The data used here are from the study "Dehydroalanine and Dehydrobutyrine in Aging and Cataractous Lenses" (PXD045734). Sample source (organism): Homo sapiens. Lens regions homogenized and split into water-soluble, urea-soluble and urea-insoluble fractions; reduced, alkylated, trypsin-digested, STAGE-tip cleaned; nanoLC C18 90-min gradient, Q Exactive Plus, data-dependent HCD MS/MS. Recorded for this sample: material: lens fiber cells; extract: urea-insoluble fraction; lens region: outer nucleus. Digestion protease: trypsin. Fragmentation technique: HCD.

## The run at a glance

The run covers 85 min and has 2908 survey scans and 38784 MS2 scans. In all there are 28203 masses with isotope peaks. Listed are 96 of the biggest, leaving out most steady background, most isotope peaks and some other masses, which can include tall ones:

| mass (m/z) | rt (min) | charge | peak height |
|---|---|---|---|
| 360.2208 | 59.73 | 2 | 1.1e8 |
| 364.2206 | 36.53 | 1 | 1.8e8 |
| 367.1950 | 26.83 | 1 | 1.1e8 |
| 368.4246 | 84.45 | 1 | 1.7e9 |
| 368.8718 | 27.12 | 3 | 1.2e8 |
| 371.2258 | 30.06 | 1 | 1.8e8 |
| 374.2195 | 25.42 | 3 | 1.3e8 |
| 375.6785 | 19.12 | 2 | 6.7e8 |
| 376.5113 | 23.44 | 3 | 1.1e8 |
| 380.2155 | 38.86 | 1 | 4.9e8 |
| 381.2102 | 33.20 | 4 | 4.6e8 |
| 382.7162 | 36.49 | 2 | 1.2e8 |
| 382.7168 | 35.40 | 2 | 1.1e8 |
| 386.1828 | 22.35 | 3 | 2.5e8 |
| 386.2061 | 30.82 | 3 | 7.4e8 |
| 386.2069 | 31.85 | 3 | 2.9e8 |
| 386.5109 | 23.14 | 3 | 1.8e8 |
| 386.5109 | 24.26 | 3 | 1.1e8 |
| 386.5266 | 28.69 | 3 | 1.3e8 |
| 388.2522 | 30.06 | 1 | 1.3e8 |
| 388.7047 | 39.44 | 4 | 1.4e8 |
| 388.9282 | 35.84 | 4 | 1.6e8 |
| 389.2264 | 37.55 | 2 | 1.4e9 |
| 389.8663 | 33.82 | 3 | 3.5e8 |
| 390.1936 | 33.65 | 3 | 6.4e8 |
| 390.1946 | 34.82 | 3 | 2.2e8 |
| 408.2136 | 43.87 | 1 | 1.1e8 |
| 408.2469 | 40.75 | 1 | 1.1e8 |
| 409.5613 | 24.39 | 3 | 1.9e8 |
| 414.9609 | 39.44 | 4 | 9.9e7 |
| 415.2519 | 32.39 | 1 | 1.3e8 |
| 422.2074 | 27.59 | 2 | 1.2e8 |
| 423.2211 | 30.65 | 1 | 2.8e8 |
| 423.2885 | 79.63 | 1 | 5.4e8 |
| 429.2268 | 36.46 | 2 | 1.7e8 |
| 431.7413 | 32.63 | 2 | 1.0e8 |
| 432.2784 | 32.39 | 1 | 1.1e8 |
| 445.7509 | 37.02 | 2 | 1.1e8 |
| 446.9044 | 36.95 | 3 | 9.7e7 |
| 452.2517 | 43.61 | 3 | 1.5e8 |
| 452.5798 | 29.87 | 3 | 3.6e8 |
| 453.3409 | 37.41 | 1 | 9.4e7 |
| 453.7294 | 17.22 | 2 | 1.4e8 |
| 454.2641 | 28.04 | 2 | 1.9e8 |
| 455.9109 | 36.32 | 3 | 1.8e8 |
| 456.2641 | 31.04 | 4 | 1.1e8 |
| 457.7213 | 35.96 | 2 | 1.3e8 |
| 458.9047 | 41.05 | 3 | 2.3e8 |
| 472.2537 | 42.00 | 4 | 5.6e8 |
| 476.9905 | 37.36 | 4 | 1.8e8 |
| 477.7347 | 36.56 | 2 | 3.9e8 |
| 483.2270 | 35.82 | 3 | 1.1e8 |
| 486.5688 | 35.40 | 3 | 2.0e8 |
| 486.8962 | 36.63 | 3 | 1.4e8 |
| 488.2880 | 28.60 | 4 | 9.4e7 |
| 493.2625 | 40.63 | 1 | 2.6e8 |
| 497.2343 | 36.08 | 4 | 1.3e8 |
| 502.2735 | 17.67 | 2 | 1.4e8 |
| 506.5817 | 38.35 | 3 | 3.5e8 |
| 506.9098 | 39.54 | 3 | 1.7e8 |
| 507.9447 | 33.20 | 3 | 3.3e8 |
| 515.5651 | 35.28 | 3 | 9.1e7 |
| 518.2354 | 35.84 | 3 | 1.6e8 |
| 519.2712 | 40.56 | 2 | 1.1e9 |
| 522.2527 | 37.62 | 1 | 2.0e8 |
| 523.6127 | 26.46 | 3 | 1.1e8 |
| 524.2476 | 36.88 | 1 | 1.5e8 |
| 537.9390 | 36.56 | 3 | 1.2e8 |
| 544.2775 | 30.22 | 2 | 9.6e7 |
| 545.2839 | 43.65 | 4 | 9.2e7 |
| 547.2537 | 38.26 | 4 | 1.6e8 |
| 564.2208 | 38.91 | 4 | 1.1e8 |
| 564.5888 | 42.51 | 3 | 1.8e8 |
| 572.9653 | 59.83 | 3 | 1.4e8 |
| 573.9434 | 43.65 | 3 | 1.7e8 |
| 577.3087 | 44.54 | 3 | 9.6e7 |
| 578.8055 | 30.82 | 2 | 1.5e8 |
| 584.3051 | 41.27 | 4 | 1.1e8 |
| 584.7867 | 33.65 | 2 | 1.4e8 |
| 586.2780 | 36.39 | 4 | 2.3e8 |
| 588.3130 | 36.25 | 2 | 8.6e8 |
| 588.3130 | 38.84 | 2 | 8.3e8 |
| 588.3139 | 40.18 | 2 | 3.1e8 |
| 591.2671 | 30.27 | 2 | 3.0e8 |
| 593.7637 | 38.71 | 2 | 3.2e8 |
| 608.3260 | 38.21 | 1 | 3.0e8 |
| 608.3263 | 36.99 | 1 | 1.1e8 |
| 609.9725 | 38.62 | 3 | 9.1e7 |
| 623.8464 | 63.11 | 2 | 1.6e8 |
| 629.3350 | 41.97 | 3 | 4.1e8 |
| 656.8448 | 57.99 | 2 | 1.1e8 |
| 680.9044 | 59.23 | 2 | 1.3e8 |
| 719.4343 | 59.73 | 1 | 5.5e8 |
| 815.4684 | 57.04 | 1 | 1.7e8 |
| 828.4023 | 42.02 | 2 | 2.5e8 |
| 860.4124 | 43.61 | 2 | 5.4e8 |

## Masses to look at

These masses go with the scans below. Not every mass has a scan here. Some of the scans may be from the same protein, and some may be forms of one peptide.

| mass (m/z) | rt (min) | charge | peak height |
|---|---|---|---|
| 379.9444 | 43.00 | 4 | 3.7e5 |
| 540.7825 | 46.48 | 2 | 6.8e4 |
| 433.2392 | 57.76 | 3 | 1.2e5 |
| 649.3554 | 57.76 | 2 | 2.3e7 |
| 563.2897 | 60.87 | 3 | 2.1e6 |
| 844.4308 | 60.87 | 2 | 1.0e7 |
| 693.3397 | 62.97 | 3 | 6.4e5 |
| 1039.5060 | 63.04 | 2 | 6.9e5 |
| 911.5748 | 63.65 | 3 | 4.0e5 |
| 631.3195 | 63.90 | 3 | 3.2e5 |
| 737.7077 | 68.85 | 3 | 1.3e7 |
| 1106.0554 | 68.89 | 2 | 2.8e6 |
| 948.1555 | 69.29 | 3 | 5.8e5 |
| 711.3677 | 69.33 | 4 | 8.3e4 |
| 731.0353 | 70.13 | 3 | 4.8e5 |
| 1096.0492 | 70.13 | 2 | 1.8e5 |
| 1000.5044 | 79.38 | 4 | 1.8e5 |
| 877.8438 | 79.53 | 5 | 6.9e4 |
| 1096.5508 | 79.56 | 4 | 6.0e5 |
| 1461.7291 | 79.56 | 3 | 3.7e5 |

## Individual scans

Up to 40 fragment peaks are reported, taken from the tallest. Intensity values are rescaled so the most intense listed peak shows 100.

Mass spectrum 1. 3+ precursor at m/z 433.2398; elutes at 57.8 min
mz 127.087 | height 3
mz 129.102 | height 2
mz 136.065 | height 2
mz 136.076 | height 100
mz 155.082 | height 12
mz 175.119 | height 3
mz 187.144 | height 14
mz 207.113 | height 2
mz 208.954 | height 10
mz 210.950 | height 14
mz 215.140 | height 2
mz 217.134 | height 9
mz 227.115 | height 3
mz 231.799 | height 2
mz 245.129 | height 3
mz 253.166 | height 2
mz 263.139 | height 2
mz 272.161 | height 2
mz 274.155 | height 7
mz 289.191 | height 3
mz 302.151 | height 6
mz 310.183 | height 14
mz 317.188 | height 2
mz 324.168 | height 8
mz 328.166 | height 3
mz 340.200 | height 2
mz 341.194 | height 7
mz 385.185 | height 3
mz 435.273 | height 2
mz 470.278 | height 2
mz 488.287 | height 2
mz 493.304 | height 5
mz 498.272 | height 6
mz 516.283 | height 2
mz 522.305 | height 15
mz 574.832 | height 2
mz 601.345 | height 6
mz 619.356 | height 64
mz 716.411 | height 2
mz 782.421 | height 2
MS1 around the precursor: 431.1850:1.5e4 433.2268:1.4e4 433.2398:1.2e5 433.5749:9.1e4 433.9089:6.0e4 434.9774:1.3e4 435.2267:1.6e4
Assigned peaks: [(127.087, "internal GP-CO"), (136.076, "immonium Y"), (155.082, "internal GP"), (187.144, "a2"), (215.140, "b2"), (217.134, "internal PF-CO"), (245.129, "internal PF"), (272.161, "b3"), (302.151, "internal GPF"), (310.183, "y5²⁺"), (341.194, "internal PSR"), (435.273, "y3"), (488.287, "a5"), (498.272, "b5-H2O"), (516.283, "b5"), (522.305, "y4"), (601.345, "y5-H2O"), (619.356, "y5"), (782.421, "y6")]
Candidate: TLGPFYPSRLF (secure, 99%)

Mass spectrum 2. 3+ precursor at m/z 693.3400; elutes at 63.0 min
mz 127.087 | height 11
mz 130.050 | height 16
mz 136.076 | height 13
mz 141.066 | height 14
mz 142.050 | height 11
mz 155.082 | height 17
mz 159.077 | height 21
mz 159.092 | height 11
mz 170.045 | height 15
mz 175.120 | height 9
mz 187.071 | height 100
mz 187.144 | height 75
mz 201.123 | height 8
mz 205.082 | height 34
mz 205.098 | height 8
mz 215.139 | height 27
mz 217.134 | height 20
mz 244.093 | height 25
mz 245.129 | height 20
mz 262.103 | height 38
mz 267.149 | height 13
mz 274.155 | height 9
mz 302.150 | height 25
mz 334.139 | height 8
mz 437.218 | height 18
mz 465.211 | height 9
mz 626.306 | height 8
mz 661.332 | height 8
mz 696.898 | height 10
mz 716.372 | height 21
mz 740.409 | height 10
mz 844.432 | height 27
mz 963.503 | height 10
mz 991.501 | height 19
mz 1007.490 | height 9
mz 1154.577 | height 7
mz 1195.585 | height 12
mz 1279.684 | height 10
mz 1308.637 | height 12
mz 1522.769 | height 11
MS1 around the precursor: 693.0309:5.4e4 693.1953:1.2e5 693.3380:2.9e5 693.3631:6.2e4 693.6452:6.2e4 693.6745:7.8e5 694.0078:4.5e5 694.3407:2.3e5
Assigned peaks: [(127.087, "internal GP-CO"), (136.076, "immonium Y"), (155.082, "internal GP"), (187.071, "y2-H2O"), (187.144, "a2"), (205.082, "y2"), (205.098, "internal FG"), (215.139, "b2"), (217.134, "internal PF-CO"), (244.093, "y3-H2O"), (245.129, "internal PF"), (262.103, "y3"), (302.150, "internal GPF"), (334.139, "internal FGE"), (465.211, "internal GPFY"), (661.332, "b6-H2O"), (716.372, "internal PSRLFD"), (1279.684, "b11"), (1522.769, "b13")]
Candidate: TLGPFYPSRLFDQFFGEG (probable, 90%)

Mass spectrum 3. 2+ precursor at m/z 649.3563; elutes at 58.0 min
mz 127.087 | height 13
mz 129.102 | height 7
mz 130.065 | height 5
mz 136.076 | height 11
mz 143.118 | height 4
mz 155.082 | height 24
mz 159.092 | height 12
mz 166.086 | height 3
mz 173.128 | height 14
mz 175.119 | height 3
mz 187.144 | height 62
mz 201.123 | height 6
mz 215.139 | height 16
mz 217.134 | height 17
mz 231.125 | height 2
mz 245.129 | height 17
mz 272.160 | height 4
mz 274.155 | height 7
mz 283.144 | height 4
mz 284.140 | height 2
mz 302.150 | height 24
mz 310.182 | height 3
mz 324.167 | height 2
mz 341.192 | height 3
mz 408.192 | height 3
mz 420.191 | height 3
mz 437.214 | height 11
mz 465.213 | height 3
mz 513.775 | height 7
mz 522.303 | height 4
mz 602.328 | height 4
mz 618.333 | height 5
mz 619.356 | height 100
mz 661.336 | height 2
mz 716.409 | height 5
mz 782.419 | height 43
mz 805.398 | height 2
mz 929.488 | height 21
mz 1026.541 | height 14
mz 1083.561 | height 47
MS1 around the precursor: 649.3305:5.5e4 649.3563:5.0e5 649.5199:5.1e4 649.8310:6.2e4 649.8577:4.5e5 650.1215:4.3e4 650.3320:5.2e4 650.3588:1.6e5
Same neutral mass as scan 1, at another charge and at about the same time. Recurring here: that scan's b2, b3, y4, y5, y5²⁺ and y6.
Assigned peaks: [(127.087, "internal GP-CO"), (136.076, "immonium Y"), (155.082, "internal GP"), (166.086, "y1"), (187.144, "a2"), (215.139, "b2"), (217.134, "internal PF-CO"), (245.129, "internal PF"), (272.160, "b3"), (302.150, "internal GPF"), (310.182, "y5²⁺"), (341.192, "internal PSR"), (408.192, "internal PFY"), (465.213, "internal GPFY"), (513.775, "y8²⁺"), (522.303, "y4"), (602.328, "y5-NH3"), (619.356, "y5"), (661.336, "b6-H2O"), (782.419, "y6"), (929.488, "y7"), (1026.541, "y8"), (1083.561, "y9")]
Candidate: TLGPFYPSRLF (secure, 99%)

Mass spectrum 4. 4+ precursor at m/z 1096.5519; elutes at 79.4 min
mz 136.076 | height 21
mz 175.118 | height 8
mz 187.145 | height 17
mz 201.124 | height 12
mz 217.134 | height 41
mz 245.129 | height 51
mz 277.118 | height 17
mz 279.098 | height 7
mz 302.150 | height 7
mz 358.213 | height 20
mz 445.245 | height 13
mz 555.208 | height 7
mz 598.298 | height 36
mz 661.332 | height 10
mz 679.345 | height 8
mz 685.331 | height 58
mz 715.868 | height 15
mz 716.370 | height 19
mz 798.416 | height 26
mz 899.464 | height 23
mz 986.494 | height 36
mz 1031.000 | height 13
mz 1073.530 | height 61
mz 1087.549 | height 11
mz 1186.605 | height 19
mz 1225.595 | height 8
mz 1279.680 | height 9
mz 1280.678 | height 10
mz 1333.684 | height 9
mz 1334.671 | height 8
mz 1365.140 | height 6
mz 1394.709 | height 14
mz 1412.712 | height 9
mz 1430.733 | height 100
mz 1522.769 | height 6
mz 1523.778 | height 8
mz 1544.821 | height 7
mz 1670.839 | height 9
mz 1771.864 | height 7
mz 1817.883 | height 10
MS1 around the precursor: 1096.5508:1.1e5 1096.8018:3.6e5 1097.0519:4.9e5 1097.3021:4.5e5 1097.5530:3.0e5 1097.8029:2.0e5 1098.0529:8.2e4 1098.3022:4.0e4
Assigned peaks: [(136.076, "immonium Y"), (175.118, "y1"), (187.145, "a2"), (201.124, "internal LS"), (217.134, "internal PF-CO"), (245.129, "internal PF"), (277.118, "internal FE"), (279.098, "internal YD"), (302.150, "internal GPF"), (358.213, "internal LPF"), (445.245, "internal PFLS"), (555.208, "internal FEYD"), (598.298, "y4"), (661.332, "b6-H2O"), (679.345, "b6"), (685.331, "y5"), (715.868, "y12²⁺"), (716.370, "internal PSRLFD"), (798.416, "y6"), (899.464, "y7"), (986.494, "y8"), (1073.530, "y9"), (1186.605, "y10"), (1279.680, "b11"), (1280.678, "b11 M+1"), (1333.684, "y11"), (1394.709, "b12"), (1412.712, "y12-H2O"), (1430.733, "y12"), (1522.769, "b13"), (1523.778, "b13 M+1")]
Candidate: TLGPFYPSRLFDQFFGEGLFEYDLLPFLSSTISPYYR (probable, 90%)

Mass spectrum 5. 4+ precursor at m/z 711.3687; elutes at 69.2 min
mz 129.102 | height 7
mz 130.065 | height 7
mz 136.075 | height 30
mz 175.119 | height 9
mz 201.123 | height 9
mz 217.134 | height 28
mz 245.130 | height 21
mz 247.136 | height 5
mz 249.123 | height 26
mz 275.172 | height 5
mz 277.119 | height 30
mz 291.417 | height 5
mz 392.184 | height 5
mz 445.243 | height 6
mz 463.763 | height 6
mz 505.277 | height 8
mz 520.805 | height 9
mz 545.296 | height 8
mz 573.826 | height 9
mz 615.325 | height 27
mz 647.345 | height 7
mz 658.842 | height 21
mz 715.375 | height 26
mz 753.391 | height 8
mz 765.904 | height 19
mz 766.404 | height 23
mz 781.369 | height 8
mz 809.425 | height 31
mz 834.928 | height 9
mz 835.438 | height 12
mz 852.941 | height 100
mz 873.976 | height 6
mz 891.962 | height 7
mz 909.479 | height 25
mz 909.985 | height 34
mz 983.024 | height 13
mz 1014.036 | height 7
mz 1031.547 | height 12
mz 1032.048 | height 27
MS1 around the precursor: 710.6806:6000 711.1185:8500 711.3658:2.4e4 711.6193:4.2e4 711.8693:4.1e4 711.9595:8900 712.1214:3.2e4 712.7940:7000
Assigned peaks: [(136.075, "immonium Y"), (175.119, "y1"), (201.123, "internal LS"), (217.134, "internal PF-CO"), (245.130, "internal PF"), (249.123, "a2"), (277.119, "b2"), (392.184, "internal YDL"), (445.243, "internal PFLS"), (505.277, "y4-NH3"), (615.325, "y9²⁺"), (658.842, "y10²⁺"), (715.375, "y11²⁺"), (765.904, "y12²⁺"), (766.404, "y12²⁺ M+1"), (781.369, "b6"), (809.425, "y13²⁺"), (852.941, "y14²⁺"), (909.479, "y15²⁺"), (909.985, "y15²⁺ M+1"), (983.024, "y16²⁺"), (1031.547, "y17²⁺"), (1032.048, "y17²⁺ M+1")]
Candidate: FEYDLLPFLSSTISPYYRQSLFR (secure, 99%)

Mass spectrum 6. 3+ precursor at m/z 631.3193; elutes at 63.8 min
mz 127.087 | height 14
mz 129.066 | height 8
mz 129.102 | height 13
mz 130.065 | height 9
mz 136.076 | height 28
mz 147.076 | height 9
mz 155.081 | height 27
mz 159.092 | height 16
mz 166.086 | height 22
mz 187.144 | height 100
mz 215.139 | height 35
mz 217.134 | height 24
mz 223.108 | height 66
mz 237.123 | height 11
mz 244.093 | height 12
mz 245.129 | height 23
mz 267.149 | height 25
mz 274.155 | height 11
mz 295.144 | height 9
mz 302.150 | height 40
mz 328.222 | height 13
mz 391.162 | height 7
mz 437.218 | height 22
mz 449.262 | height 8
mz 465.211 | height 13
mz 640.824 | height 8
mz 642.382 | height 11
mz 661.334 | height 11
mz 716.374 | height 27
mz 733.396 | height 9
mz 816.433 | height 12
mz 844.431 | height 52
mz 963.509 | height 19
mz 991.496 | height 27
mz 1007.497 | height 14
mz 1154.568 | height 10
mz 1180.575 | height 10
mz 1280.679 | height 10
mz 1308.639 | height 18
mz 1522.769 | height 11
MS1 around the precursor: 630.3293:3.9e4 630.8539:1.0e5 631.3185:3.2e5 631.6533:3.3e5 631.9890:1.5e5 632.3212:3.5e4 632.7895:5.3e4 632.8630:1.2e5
Assigned peaks: [(136.076, "immonium Y"), (187.144, "a2"), (215.139, "b2"), (223.108, "y2"), (302.150, "internal GPF"), (391.162, "internal FDQ"), (465.211, "internal GPFY"), (661.334, "b6-H2O"), (716.374, "internal PSRLFD"), (1522.769, "b13")]
Candidate: TLGPFYPSRLFDQFFG (uncertain, 60%) / other (uncertain, 40%)

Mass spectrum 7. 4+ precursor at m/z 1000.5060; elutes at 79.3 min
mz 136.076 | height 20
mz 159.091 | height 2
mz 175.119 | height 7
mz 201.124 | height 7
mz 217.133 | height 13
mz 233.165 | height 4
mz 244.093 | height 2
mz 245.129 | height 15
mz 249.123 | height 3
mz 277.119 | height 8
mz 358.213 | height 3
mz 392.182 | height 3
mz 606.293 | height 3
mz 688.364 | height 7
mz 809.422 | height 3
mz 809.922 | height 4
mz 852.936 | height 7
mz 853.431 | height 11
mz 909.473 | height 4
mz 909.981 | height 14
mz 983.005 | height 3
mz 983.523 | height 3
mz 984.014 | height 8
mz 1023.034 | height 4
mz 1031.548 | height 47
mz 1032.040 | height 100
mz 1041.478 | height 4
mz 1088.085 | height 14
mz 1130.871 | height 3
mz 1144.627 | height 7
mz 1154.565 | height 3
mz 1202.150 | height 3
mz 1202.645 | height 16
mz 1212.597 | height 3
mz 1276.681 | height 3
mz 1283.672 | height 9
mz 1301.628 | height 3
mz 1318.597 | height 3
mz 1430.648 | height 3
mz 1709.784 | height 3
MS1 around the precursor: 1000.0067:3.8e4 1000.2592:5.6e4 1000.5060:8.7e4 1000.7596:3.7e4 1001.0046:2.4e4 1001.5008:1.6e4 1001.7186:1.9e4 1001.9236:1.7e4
Assigned peaks: [(136.076, "immonium Y"), (175.119, "y1"), (233.165, "a2"), (244.093, "internal GEG"), (358.213, "internal LPF"), (392.182, "internal YDL"), (809.422, "y13²⁺"), (809.922, "y13²⁺ M+1"), (852.936, "y14²⁺"), (853.431, "y14²⁺ M+1"), (909.473, "y15²⁺"), (909.981, "y15²⁺ M+1"), (983.005, "y16²⁺"), (1023.034, "y17-NH3²⁺"), (1031.548, "y17²⁺"), (1041.478, "b9"), (1088.085, "y18²⁺"), (1144.627, "y19²⁺"), (1154.565, "b10"), (1202.150, "y20²⁺"), (1202.645, "y20²⁺ M+1"), (1212.597, "y9-NH3"), (1283.672, "y21²⁺"), (1301.628, "b11"), (1430.648, "b12")]
Candidate: LFDQFFGEGLFEYDLLPFLSSTISPYYRQSLFR as its M+3 isotope (probable, 90%)

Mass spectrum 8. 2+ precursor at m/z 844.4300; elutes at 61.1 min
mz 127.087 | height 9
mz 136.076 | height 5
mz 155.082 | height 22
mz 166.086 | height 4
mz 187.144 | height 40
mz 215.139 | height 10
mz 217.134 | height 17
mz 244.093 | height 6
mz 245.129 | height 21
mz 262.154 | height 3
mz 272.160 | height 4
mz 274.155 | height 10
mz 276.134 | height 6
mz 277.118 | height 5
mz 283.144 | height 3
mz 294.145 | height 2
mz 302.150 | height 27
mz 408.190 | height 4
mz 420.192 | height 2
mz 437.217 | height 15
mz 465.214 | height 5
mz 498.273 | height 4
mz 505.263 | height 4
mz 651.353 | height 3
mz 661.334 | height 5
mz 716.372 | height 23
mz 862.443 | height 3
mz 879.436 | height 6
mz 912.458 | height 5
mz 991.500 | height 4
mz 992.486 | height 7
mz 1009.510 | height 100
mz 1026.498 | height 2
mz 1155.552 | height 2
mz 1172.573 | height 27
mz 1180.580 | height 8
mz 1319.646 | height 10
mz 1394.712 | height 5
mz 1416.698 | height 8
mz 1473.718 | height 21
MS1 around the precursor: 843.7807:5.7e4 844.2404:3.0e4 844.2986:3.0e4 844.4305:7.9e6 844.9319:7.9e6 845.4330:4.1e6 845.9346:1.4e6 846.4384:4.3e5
Against scan 3, the neutral mass is about 390.15 Da heavier. The peaks in common include scan 3's b2, b3 and y1. Shifted by that mass, divided by the ion's charge: that scan's y4 to 912.458 (y7 here), y5 to 1009.510 (y8 here), y5²⁺ to 505.263 (y8²⁺ here), y6 to 1172.573 (y9 here), y7 to 1319.646 (y10 here).
Assigned peaks: [(127.087, "internal GP-CO"), (136.076, "immonium Y"), (155.082, "internal GP"), (166.086, "y1"), (187.144, "a2"), (215.139, "b2"), (217.134, "internal PF-CO"), (244.093, "internal DQ"), (245.129, "internal PF"), (272.160, "b3"), (276.134, "y2-H2O"), (277.118, "y2-NH3"), (294.145, "y2"), (302.150, "internal GPF"), (408.190, "internal PFY"), (465.214, "internal GPFY"), (498.273, "b5-H2O"), (505.263, "y8²⁺"), (661.334, "b6-H2O"), (716.372, "internal PSRLFD"), (912.458, "y7"), (991.500, "y8-H2O"), (992.486, "y8-NH3"), (1009.510, "y8"), (1155.552, "y9-NH3"), (1172.573, "y9"), (1319.646, "y10"), (1394.712, "b12"), (1416.698, "y11"), (1473.718, "y12")]
Candidate: TLGPFYPSRLFDQF (secure, 99%)

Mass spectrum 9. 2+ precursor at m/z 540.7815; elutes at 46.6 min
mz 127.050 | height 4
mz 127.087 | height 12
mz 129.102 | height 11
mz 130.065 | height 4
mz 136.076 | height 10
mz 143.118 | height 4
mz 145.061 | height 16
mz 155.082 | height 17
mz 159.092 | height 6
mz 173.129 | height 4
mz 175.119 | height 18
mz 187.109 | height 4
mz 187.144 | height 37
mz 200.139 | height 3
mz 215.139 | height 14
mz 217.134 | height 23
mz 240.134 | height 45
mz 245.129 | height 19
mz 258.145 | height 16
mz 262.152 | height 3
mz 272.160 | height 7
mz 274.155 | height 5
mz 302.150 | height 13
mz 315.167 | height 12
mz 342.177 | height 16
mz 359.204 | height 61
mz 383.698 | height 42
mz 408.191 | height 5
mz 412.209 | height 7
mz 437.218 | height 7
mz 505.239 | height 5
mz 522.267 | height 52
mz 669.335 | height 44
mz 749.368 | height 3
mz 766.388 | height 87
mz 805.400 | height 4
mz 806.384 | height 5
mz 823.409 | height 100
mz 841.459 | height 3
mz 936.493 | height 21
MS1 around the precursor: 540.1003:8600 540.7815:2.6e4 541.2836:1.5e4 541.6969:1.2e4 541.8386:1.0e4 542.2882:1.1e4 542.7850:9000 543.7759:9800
Assigned peaks: [(127.087, "internal GP-CO"), (136.076, "immonium Y"), (145.061, "b1"), (155.082, "internal GP"), (175.119, "y1"), (217.134, "internal PF-CO"), (240.134, "b2-H2O"), (245.129, "internal PF"), (258.145, "b2"), (262.152, "y2"), (302.150, "internal GPF"), (315.167, "b3"), (342.177, "y3-NH3"), (359.204, "y3"), (383.698, "y6²⁺"), (408.191, "internal PFY"), (412.209, "y7²⁺"), (505.239, "y4-NH3"), (522.267, "y4"), (669.335, "y5"), (749.368, "y6-NH3"), (766.388, "y6"), (805.400, "y7-H2O"), (806.384, "y7-NH3"), (823.409, "y7"), (936.493, "y8")]
Candidate: [+43.0058]-TLGPFYPSR (probable, 90%)

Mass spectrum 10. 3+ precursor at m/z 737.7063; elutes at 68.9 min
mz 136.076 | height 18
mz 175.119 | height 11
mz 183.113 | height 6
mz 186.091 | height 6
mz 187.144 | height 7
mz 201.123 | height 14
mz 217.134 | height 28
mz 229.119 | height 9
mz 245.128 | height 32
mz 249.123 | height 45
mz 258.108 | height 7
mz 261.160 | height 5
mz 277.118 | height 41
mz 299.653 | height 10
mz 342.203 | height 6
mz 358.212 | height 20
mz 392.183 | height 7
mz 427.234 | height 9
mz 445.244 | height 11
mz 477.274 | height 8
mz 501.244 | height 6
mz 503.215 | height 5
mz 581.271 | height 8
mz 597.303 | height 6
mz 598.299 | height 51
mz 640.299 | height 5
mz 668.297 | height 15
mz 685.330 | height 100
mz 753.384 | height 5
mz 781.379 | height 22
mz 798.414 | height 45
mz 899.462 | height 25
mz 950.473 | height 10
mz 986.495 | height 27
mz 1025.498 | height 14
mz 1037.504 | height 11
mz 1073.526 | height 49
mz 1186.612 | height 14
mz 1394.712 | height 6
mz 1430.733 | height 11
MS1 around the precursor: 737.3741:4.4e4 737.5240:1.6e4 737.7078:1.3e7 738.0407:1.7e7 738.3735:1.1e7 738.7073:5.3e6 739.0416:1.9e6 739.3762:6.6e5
Against scan 5, the neutral mass is about 631.35 Da lighter. The peaks in common include that scan's b2, b6 and y1. Moved by the same mass, divided by the ion's charge: that scan's y9²⁺ to 299.653 (y4²⁺ here).
Assigned peaks: [(136.076, "immonium Y"), (175.119, "y1"), (183.113, "internal LS-H2O"), (201.123, "internal LS"), (217.134, "internal PF-CO"), (229.119, "internal DL"), (245.128, "internal PF"), (249.123, "a2"), (261.160, "internal FL"), (277.118, "b2"), (299.653, "y4²⁺"), (342.203, "internal DLL"), (358.212, "internal LPF"), (392.183, "internal YDL"), (445.244, "internal PFLS"), (501.244, "y3"), (581.271, "y4-NH3"), (598.299, "y4"), (640.299, "a5"), (668.297, "b5"), (685.330, "y5"), (753.384, "a6"), (781.379, "b6"), (798.414, "y6"), (899.462, "y7"), (986.495, "y8"), (1025.498, "b8"), (1073.526, "y9"), (1186.612, "y10"), (1430.733, "y12")]
Candidate: FEYDLLPFLSSTISPYYR (secure, 99%)

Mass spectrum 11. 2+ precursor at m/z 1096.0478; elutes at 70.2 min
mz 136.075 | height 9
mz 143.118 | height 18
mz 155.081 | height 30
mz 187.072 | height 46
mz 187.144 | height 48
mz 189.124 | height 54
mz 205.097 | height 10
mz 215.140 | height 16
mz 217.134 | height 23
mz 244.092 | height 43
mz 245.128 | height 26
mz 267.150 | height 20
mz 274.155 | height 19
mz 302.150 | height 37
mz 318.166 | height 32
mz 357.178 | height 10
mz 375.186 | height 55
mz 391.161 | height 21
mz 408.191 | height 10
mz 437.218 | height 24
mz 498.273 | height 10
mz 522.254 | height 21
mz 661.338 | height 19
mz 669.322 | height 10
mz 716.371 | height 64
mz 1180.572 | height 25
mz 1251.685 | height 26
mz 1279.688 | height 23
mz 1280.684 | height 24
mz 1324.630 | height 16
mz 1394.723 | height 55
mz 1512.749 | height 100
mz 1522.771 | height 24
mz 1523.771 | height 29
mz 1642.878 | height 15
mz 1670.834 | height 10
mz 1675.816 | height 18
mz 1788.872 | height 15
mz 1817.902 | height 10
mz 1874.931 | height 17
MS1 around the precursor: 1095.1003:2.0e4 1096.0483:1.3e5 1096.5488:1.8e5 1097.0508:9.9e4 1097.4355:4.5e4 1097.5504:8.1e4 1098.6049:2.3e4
Compared with scan 2, this peptide measures about 113.08 Da heavier. Recurring here: that scan's b2, b11 and b13. Shifted by that mass: scan 2's y2 to 318.166 (y3 here), y3 to 375.186 (y4 here).
Assigned peaks: [(136.075, "immonium Y"), (155.081, "internal GP"), (187.072, "internal GE"), (187.144, "a2"), (189.124, "y2"), (205.097, "internal FG"), (215.140, "b2"), (217.134, "internal PF-CO"), (244.092, "internal DQ"), (245.128, "internal PF"), (302.150, "internal GPF"), (318.166, "y3"), (357.178, "y4-H2O"), (375.186, "y4"), (391.161, "internal FDQ"), (408.191, "internal PFY"), (498.273, "b5-H2O"), (522.254, "y5"), (661.338, "b6-H2O"), (669.322, "y6"), (716.371, "internal PSRLFD"), (1251.685, "a11"), (1279.688, "b11"), (1280.684, "b11 M+1"), (1394.723, "b12"), (1512.749, "y13"), (1522.771, "b13"), (1523.771, "b13 M+1"), (1675.816, "y14")]
Candidate: TLGPFYPSRLFDQFFGEGL (secure, 99%)

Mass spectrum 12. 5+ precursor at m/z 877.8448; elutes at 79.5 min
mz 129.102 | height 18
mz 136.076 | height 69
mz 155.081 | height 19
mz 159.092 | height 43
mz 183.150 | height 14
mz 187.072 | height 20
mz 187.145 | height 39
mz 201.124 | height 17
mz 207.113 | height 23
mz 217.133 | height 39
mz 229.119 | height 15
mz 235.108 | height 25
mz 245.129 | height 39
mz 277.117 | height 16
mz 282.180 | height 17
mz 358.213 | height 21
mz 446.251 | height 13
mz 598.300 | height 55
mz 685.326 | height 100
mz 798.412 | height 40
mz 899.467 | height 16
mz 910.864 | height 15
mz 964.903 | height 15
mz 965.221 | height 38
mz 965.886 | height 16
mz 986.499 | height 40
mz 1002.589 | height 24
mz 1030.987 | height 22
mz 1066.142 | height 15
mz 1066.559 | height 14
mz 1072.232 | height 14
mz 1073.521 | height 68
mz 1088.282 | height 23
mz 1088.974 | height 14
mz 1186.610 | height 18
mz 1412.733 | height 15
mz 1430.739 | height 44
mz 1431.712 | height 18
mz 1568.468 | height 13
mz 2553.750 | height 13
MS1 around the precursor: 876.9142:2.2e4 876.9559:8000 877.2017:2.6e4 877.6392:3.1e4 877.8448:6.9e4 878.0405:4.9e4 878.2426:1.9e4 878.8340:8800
Assigned peaks: [(136.076, "immonium Y"), (155.081, "internal GP"), (187.072, "internal GE"), (187.145, "a2"), (201.124, "internal LS"), (217.133, "internal PF-CO"), (229.119, "internal DL"), (245.129, "internal PF"), (277.117, "internal FE"), (358.213, "internal LPF"), (598.300, "y4"), (685.326, "y5"), (798.412, "y6"), (899.467, "y7"), (986.499, "y8"), (1073.521, "y9"), (1186.610, "y10"), (1412.733, "y12-H2O"), (1430.739, "y12")]
Candidate: TLGPFYPSRLFDQFFGEGLFEYDLLPFLSSTISPYYR as its M+2 isotope (uncertain, 45%) / TLGPFYPSRLFDQ[+0.9840]FFGEGLFEYDLLPFLSSTISPYYR as its M+1 isotope (outside chance, 15%) / other (uncertain, 40%)
The extra dalton could be deamidation or an isotope peak.

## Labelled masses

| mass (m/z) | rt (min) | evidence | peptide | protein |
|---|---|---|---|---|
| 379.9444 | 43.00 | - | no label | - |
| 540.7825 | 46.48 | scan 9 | [+43.0058]-TLGPFYPSR | CRYAA |
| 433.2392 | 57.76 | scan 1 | TLGPFYPSRLF | CRYAA |
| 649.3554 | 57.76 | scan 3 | TLGPFYPSRLF | CRYAA |
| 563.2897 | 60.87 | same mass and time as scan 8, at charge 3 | TLGPFYPSRLFDQF | CRYAA |
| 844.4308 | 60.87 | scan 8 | TLGPFYPSRLFDQF | CRYAA |
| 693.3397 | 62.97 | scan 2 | TLGPFYPSRLFDQFFGEG | CRYAA |
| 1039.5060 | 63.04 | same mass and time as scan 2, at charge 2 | TLGPFYPSRLFDQFFGEG | CRYAA |
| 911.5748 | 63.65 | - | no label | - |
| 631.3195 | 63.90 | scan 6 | TLGPFYPSRLFDQFFG (uncertain) | CRYAA, if the peptide is right |
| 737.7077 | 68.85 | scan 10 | FEYDLLPFLSSTISPYYR | CRYAA |
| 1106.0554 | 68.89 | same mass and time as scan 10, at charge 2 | FEYDLLPFLSSTISPYYR | CRYAA |
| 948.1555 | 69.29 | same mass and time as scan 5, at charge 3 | FEYDLLPFLSSTISPYYRQSLFR | CRYAA |
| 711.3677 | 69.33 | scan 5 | FEYDLLPFLSSTISPYYRQSLFR | CRYAA |
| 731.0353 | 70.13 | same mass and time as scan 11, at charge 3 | TLGPFYPSRLFDQFFGEGL | CRYAA |
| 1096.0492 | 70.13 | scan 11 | TLGPFYPSRLFDQFFGEGL | CRYAA |
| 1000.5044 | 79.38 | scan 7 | LFDQFFGEGLFEYDLLPFLSSTISPYYRQSLFR as its M+3 isotope | CRYAA |
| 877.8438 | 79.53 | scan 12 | TLGPFYPSRLFDQFFGEGLFEYDLLPFLSSTISPYYR as its M+2 isotope (only a guess) | CRYAA, if the peptide is right |
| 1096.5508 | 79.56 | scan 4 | TLGPFYPSRLFDQFFGEGLFEYDLLPFLSSTISPYYR | CRYAA |
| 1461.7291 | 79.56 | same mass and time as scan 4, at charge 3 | TLGPFYPSRLFDQFFGEGLFEYDLLPFLSSTISPYYR | CRYAA |

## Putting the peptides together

- Scans 1, 2, 3, 4, 5, 7, 8, 9, 10 and 11: 9 peptides of Alpha-crystallin A chain (CRYAA, P02489). These scans cover residues 13-54 of its 173 residues. Scans 6 and 12 may belong here too.